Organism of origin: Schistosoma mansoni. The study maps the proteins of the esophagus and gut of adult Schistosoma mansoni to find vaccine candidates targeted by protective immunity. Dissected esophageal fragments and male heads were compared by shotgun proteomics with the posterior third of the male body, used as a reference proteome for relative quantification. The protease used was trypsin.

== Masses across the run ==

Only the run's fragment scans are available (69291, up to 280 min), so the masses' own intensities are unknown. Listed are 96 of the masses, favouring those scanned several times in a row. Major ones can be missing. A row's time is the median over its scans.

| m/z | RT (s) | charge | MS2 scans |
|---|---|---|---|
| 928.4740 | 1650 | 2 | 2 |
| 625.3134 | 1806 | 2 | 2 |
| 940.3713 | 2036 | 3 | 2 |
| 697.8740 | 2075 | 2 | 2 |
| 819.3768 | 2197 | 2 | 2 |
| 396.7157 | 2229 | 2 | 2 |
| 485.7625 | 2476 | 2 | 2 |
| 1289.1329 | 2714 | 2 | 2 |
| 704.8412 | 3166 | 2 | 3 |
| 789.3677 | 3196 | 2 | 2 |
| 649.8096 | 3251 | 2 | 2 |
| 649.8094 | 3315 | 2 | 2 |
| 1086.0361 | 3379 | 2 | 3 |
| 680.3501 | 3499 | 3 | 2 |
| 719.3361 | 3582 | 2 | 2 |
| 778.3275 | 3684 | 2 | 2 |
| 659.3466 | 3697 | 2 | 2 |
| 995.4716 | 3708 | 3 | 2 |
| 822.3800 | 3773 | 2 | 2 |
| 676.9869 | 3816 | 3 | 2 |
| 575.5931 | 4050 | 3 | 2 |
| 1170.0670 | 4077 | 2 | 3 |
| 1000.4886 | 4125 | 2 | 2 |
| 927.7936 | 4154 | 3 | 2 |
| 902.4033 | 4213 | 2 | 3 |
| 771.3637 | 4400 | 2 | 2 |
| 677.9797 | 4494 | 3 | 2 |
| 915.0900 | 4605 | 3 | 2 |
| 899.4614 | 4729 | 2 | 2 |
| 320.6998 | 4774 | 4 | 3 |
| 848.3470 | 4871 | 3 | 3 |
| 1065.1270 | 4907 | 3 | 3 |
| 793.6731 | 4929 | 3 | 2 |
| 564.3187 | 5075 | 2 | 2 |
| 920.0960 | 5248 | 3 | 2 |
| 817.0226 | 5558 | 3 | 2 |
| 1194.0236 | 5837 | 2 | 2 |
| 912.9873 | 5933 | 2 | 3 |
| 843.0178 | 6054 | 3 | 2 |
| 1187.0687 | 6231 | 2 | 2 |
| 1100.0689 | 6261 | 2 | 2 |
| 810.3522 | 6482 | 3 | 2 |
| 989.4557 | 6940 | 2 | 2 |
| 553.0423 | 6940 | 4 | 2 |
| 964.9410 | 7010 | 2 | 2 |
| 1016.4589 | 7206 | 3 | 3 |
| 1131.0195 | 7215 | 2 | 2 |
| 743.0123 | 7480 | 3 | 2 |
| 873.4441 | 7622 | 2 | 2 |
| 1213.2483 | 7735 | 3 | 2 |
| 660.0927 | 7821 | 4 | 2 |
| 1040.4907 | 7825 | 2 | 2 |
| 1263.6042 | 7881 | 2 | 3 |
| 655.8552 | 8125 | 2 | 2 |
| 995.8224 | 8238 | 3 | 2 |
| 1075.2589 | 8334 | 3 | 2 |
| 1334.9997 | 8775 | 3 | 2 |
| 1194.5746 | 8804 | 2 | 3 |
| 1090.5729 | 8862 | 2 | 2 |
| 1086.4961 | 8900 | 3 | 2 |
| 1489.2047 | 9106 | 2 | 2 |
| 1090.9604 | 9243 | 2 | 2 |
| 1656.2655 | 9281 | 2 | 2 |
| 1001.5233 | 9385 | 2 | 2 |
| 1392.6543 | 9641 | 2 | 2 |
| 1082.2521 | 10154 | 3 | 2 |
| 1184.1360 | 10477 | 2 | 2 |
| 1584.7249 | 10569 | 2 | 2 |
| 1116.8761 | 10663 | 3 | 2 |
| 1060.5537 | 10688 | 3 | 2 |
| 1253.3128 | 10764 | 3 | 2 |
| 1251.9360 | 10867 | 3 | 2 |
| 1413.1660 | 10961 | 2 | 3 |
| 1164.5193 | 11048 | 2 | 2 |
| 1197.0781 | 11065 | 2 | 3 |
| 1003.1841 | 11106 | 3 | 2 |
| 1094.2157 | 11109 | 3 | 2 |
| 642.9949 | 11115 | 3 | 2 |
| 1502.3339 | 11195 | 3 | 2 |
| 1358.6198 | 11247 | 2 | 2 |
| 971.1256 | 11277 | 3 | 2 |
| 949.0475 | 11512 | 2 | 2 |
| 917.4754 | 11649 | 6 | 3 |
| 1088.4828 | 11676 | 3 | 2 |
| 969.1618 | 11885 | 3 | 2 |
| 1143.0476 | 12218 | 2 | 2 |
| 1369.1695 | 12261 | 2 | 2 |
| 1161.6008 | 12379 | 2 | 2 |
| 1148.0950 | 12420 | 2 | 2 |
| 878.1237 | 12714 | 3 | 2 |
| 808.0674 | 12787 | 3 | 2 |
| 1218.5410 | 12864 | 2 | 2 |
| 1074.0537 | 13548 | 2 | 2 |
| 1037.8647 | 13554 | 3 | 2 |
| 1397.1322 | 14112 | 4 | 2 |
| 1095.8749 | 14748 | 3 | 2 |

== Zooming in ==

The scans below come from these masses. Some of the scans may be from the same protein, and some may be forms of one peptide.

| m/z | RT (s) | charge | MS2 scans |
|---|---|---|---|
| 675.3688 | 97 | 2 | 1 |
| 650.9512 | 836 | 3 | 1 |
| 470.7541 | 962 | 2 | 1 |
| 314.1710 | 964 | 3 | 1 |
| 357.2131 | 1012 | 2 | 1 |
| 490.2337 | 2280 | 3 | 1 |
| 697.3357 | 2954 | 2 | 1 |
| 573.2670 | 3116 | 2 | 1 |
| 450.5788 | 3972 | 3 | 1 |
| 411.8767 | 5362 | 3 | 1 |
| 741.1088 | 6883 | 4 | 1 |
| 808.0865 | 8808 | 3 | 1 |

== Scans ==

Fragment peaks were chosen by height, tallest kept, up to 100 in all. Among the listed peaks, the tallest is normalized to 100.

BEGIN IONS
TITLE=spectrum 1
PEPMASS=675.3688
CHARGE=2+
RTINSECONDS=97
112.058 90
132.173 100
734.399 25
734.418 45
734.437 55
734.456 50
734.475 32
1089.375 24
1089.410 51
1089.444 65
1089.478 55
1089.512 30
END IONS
Assigned peaks:
y6 734.418
Putative peptide: ENKPFISVYPR
Estimated confidence: 0.60
Protein: Cytochrome c oxidase subunit 6A1, mitochondrial (G4VFB1), if the peptide is right

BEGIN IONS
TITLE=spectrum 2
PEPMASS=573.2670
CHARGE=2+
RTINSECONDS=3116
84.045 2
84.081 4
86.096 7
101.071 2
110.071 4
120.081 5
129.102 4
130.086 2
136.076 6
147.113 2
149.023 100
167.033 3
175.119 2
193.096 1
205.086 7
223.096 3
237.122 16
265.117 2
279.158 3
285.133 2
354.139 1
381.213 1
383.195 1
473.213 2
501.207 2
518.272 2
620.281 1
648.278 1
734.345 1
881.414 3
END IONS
Assigned peaks:
y1 147.113
y3 381.213
y4 518.272
y6 734.345
y7 881.414
b2 265.117
y1-H2O 129.102
y1-NH3 130.086
a2 237.122
int(TDH) 354.139
int(FTDH) 501.207
imm. K-NH3 84.081
imm. H 110.071
imm. F 120.081
imm. Y 136.076
Putative peptide: TYFTDHFSK
Estimated confidence: 0.99
Protein: Cytochrome c oxidase subunit 6A1, mitochondrial (G4VFB1)

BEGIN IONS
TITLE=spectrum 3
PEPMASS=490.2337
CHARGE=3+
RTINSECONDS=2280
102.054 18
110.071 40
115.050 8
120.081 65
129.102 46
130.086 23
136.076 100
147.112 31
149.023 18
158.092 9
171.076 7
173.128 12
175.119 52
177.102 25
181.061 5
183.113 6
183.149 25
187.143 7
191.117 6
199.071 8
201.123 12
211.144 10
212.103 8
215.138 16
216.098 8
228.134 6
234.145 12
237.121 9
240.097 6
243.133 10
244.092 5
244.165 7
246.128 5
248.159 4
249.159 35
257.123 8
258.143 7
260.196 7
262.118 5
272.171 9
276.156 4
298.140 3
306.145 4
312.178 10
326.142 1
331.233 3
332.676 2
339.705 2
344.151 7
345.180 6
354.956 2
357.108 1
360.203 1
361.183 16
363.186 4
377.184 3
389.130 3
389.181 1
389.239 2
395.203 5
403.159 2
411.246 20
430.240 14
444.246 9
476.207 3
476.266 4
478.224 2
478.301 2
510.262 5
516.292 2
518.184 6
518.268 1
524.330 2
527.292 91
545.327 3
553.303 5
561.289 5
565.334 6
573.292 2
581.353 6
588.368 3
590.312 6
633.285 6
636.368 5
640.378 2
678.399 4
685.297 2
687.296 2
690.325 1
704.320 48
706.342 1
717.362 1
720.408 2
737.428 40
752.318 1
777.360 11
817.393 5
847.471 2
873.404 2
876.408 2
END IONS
Assigned peaks: no assignments
Putative peptide: unassigned

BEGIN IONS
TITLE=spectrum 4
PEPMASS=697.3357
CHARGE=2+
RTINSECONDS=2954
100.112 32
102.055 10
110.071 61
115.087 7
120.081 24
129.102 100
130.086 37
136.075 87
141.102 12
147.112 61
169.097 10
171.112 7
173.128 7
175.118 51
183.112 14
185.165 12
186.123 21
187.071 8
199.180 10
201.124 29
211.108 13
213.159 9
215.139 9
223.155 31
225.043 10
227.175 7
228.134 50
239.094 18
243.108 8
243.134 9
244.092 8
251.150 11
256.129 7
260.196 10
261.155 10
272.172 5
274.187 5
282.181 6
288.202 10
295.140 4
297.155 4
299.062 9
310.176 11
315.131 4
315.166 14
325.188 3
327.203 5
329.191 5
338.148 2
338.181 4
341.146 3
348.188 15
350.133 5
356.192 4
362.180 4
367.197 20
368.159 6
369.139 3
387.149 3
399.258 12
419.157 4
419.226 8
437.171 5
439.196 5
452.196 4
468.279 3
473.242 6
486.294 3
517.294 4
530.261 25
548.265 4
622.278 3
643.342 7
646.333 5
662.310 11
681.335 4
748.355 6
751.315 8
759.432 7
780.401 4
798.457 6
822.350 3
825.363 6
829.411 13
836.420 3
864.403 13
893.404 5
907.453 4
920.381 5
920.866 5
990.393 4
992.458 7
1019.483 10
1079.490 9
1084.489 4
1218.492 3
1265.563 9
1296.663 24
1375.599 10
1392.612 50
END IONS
Assigned peaks:
y1 147.112
y2 310.176
y3 367.197
y4 530.261
y5 643.342
y7 829.411
y8 992.458
y9 1079.490
y11 1265.563
b2 186.123
b3 315.166
b6 622.278
b7 751.315
b8 864.403
b10 1084.489
y1-H2O 129.102
y1-NH3 130.086
b2-NH3 169.097
b3-H2O 297.155
int(YGE) 350.133
imm. E 102.055
imm. Y 136.075
Putative peptide: KGESYGEIYGYK
Estimated confidence: 0.99
Protein: Synapse formation protein (G4VSB8)

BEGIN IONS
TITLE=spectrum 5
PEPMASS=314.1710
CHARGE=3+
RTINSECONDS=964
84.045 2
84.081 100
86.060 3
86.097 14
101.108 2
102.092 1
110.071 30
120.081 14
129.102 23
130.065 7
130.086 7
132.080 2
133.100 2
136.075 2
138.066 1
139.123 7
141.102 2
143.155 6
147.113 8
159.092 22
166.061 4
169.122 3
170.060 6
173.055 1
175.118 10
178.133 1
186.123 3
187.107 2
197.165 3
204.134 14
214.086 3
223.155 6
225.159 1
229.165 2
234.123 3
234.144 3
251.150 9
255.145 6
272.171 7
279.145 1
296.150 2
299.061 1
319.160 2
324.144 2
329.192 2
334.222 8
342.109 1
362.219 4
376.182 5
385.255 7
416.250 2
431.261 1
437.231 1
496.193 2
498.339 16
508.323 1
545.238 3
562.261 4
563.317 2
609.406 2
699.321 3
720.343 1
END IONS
Assigned peaks:
y1 147.113
y2 204.134
y3 319.160
y4 376.182
y5 562.261
y6 699.321
y1-H2O 129.102
y1-NH3 130.086
y2-H2O 186.123
y2-NH3 187.107
y5-NH3 545.238
b2-NH3 225.159
b3-NH3 362.219
b6-NH3 720.343
a1 101.108
int(LHW) 437.231
int(HWGD) 496.193
imm. K-NH3 84.081
imm. L/I 86.097
imm. H 110.071
imm. W 159.092
Putative peptide: KLHWGDGK
Estimated confidence: 0.99
Protein: Cytochrome c oxidase subunit 6A1, mitochondrial (G4VFB1)

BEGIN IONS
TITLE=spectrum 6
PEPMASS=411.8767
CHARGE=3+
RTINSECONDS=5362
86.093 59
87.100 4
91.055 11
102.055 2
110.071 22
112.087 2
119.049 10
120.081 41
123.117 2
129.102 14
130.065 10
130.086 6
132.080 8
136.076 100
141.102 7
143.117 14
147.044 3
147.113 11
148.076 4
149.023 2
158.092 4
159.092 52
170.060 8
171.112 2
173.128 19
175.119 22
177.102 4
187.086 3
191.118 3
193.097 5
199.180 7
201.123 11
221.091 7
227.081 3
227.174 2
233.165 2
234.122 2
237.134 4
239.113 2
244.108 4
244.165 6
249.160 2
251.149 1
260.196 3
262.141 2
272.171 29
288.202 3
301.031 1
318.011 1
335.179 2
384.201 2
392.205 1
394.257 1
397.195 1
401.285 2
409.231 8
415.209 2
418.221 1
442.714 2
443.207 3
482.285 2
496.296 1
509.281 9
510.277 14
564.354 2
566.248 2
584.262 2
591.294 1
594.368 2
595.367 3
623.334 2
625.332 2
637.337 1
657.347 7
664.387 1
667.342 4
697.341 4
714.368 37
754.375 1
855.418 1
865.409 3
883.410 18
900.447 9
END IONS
Assigned peaks:
y1 175.119
y2 272.171
y3 409.231
y4 510.277
y5 657.347
y6 714.368
y7 900.447
b2 221.091
y1-NH3 158.092
y3-NH3 392.205
y6-NH3 697.341
a2 193.097
int(GL-CO) 143.117
int(GL) 171.112
int(TH) 239.113
int(WG) 244.108
imm. H 110.071
imm. R-NH3 112.087
imm. F 120.081
imm. Y 136.076
imm. W 159.092
Putative peptide: YGLWGFTHPR
Estimated confidence: 0.99
Protein: Cytochrome c oxidase subunit 6A1, mitochondrial (G4VFB1)

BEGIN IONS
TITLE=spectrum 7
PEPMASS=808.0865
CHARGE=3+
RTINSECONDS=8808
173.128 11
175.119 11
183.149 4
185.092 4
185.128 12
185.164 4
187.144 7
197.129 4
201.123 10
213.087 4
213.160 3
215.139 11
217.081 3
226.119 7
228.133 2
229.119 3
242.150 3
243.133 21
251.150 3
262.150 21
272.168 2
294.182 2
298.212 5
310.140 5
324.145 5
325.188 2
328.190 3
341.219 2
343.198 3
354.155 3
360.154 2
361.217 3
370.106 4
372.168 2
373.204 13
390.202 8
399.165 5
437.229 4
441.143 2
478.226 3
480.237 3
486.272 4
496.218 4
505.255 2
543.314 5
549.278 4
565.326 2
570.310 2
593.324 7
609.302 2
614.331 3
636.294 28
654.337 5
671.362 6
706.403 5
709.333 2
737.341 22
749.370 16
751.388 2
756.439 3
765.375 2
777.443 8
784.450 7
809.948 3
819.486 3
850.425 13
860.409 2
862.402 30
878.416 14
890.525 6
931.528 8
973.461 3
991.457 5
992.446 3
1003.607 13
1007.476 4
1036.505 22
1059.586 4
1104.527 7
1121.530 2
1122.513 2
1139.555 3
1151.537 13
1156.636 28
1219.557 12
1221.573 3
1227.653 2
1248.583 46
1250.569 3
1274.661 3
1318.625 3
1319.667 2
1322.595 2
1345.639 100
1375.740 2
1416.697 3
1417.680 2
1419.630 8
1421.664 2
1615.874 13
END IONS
Assigned peaks:
y1 175.119
y2 262.150
y4 478.226
y6 636.294
y7 749.370
y8 878.416
y12 1322.595
y13 1419.630
b2 185.128
b3 298.212
b7 777.443
b8 890.525
b9 1003.607
y3-NH3 360.154
y6-NH3 2+ 310.140
y8-H2O 860.409
int(WHI) 437.229
int(GVWH) 480.237
Putative peptide: ALLGVWHILPSNNEEISATDSR
Estimated confidence: 0.99
Protein: Lysophosphatidylserine lipase ABHD12 (G4LUH2)
Likely also present: SIAPPDWITMC(+57.02)VAR/2 at m/z 808.90, with b2 201.123, y4 505.255, y6 737.341, y7 850.425, y8 1036.505, y9 1151.537, y10 1248.583, y11 1345.639

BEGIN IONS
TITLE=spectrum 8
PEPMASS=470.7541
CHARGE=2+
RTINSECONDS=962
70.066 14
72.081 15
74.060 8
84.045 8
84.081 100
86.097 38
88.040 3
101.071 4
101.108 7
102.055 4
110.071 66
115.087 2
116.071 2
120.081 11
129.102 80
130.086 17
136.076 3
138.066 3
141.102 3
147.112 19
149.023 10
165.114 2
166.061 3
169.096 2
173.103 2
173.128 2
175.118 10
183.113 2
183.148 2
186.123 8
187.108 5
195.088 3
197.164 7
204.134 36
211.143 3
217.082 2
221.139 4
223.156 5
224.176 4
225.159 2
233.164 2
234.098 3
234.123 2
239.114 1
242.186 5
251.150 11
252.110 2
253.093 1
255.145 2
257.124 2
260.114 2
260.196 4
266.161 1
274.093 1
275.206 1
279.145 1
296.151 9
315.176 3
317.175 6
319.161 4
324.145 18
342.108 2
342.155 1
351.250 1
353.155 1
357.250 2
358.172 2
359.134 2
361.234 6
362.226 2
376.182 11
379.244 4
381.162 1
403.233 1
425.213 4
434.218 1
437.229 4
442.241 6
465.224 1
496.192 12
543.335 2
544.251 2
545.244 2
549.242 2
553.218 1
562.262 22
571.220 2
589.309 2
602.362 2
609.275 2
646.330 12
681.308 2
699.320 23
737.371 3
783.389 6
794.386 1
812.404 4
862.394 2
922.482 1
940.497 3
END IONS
Same neutral mass as scan 5, at another charge and at about the same time. Shared peaks include scan 5's y1, y2, y3, y4, y5 and y6.
Assigned peaks:
y1 147.112
y2 204.134
y3 319.161
y4 376.182
y5 562.262
y6 699.320
y7 812.404
b2 242.186
b3 379.244
b6 737.371
b7 794.386
y1-H2O 129.102
y1-NH3 130.086
y2-H2O 186.123
y2-NH3 187.108
y4-H2O 358.172
y5-H2O 544.251
y6-H2O 681.308
b2-H2O 224.176
b2-NH3 225.159
b3-H2O 361.234
a1 101.108
a3 351.250
precursor 940.497
int(WGD) 359.134
int(LHW) 437.229
int(HWGD) 496.192
imm. K-NH3 84.081
imm. L/I 86.097
imm. D 88.040
imm. H 110.071
Putative peptide: KLHWGDGK
Estimated confidence: 0.99
Protein: Cytochrome c oxidase subunit 6A1, mitochondrial (G4VFB1)

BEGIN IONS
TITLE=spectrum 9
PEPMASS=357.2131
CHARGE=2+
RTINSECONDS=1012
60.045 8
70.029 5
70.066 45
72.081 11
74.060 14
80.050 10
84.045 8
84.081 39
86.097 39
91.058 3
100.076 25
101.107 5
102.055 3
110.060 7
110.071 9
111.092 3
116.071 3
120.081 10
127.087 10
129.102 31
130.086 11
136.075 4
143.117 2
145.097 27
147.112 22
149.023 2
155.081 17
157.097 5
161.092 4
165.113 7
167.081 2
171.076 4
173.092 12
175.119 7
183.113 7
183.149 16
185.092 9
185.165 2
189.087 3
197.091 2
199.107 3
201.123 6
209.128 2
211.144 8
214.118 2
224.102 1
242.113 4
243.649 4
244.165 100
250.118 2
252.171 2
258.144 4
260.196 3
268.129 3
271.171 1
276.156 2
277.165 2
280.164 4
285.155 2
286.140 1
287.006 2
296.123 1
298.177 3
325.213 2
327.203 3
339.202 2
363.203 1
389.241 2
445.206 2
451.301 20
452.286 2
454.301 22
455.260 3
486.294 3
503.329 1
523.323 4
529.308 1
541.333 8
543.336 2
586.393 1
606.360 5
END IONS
Assigned peaks:
y1 147.112
y2 244.165
y4 454.301
y5 541.333
y5 2+ 271.171
b2 173.092
y1-H2O 129.102
y1-NH3 130.086
y5-H2O 523.323
b2-H2O 155.081
b3-H2O 242.113
a2 145.097
int(SP-CO) 157.097
int(TS-CO) 161.092
int(SP-H2O) 167.081
int(TS-H2O) 171.076
int(PI-CO) 183.149
int(SP) 185.092
int(TS) 189.087
int(PI) 211.144
int(TSP-H2O) 268.129
int(SPI-H2O) 280.164
int(TSP) 286.140
int(SPI) 298.177
imm. S 60.045
imm. P 70.066
imm. T 74.060
imm. K-NH3 84.081
imm. L/I 86.097
imm. K 101.107
Putative peptide: ATSPIPK
Estimated confidence: 0.90
Protein: Cytochrome c oxidase subunit 6A1, mitochondrial (G4VFB1)

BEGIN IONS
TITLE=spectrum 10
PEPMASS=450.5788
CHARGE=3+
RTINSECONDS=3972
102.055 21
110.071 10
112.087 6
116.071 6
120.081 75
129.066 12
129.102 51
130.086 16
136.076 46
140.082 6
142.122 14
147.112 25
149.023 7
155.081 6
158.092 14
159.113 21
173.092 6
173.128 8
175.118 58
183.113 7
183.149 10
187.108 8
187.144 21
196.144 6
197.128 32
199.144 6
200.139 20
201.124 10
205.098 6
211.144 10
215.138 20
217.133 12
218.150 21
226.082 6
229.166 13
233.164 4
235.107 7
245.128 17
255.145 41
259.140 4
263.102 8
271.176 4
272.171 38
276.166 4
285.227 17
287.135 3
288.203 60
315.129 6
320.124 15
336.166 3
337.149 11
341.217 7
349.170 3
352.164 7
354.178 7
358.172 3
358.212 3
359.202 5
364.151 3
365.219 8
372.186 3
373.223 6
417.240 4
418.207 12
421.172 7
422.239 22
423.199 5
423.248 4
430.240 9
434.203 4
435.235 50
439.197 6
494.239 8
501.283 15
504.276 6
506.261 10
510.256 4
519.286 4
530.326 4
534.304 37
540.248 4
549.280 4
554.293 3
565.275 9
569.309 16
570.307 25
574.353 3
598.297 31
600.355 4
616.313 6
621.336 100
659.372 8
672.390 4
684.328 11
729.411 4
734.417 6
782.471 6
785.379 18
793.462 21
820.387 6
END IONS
Assigned peaks:
y1 175.118
y2 272.171
y3 435.235
y4 534.304
y5 621.336
y6 734.417
b3 372.186
b5 616.313
y1-NH3 158.092
y2-NH3 255.145
y3-NH3 418.207
y4-NH3 2+ 259.140
y6-NH3 2+ 359.202
b2-H2O 226.082
b3-H2O 354.178
b5-H2O 598.297
a1 102.055
int(PFI) 358.212
int(KPF) 373.223
imm. R-NH3 112.087
imm. F 120.081
imm. Y 136.076
Putative peptide: ENKPFISVYPR
Estimated confidence: 0.99
Protein: Cytochrome c oxidase subunit 6A1, mitochondrial (G4VFB1)

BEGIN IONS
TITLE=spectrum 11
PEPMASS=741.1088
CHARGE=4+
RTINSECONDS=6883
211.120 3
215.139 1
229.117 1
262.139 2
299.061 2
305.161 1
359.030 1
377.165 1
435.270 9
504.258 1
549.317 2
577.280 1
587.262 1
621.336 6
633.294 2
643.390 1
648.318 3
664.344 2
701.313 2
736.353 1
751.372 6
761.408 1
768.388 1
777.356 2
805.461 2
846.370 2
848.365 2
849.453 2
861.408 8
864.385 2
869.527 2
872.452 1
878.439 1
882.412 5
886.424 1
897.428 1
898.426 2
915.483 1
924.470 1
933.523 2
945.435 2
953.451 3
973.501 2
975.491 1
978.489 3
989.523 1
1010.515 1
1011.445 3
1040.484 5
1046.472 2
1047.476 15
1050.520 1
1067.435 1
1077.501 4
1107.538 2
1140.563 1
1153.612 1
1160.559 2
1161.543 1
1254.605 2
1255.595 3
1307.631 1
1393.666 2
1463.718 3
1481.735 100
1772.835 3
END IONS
Assigned peaks:
y2 262.139
y3 377.165
y5 577.280
y7 761.408
y8 924.470
y12 1393.666
y16 2+ 886.424
b5 648.318
b6 777.356
b7 864.385
b9 1077.501
b7-H2O 846.370
b8-H2O 945.435
Putative peptide: VYTHFESVNIPSGHAHNFYIASLDDK
Estimated confidence: 0.90
Protein: Lysophosphatidylserine lipase ABHD12 (G4LUH2)
Likely also present: ARFEELNADLFR/2 at m/z 740.88, with y3 435.270, b4 504.258, y5 621.336, b5 633.294

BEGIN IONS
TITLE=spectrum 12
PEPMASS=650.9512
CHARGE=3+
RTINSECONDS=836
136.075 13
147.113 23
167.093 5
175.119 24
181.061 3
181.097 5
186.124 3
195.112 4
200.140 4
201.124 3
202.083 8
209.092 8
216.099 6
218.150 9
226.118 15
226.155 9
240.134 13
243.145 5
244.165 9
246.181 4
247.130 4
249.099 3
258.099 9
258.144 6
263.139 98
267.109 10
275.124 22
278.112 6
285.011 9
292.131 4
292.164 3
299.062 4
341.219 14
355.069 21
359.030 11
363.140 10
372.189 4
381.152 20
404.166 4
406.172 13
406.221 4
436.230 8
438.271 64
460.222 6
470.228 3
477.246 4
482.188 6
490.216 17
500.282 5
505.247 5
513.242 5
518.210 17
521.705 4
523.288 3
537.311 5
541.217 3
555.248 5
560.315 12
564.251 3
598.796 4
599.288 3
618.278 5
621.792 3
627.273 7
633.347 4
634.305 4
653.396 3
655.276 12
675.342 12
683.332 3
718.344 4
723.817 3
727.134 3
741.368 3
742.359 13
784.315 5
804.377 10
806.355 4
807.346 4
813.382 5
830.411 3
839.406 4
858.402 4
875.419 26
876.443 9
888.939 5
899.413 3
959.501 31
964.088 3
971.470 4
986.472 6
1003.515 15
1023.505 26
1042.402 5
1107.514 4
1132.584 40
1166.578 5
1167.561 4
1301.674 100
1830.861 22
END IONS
Assigned peaks:
y2 263.139
b3 381.152
b4 518.210
b5 655.276
b6 784.315
b8 1042.402
b8 2+ 521.705
b3-H2O 363.140
a2 216.099
a4 490.216
a5 627.273
Putative peptide: NEHHHEEEM(+15.99)KENKPF
Estimated confidence: 0.65
Protein: Cytochrome c oxidase subunit 6A1, mitochondrial (G4VFB1), if the peptide is right

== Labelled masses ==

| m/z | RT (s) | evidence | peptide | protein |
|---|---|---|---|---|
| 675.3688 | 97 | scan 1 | ENKPFISVYPR (uncertain) | Cytochrome c oxidase subunit 6A1, mitochondrial (G4VFB1), if the peptide is right |
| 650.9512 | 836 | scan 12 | NEHHHEEEM(+15.99)KENKPF (uncertain) | Cytochrome c oxidase subunit 6A1, mitochondrial (G4VFB1), if the peptide is right |
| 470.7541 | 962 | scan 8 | KLHWGDGK | Cytochrome c oxidase subunit 6A1, mitochondrial (G4VFB1) |
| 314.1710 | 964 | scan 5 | KLHWGDGK | Cytochrome c oxidase subunit 6A1, mitochondrial (G4VFB1) |
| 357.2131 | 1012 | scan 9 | ATSPIPK | Cytochrome c oxidase subunit 6A1, mitochondrial (G4VFB1) |
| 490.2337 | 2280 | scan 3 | not assigned | - |
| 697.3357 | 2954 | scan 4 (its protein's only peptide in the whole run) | KGESYGEIYGYK | Synapse formation protein (G4VSB8) (rests on one peptide) |
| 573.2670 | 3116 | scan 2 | TYFTDHFSK | Cytochrome c oxidase subunit 6A1, mitochondrial (G4VFB1) |
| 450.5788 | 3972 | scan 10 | ENKPFISVYPR | Cytochrome c oxidase subunit 6A1, mitochondrial (G4VFB1) |
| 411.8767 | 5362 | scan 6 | YGLWGFTHPR | Cytochrome c oxidase subunit 6A1, mitochondrial (G4VFB1) |
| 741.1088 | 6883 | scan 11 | VYTHFESVNIPSGHAHNFYIASLDDK | Lysophosphatidylserine lipase ABHD12 (G4LUH2) |
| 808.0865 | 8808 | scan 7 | ALLGVWHILPSNNEEISATDSR | Lysophosphatidylserine lipase ABHD12 (G4LUH2) |

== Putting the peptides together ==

- Scans 2, 5, 6, 8, 9 and 10: 5 peptides of Cytochrome c oxidase subunit 6A1, mitochondrial (G4VFB1). These scans cover residues 15-24, 64-74, 78-94 and 102-108 of its 111 residues. Scans 1 and 12 may belong here too.
- Scans 7 and 11: 2 peptides of Lysophosphatidylserine lipase ABHD12 (G4LUH2). These scans cover residues 49-96 of its 349 residues.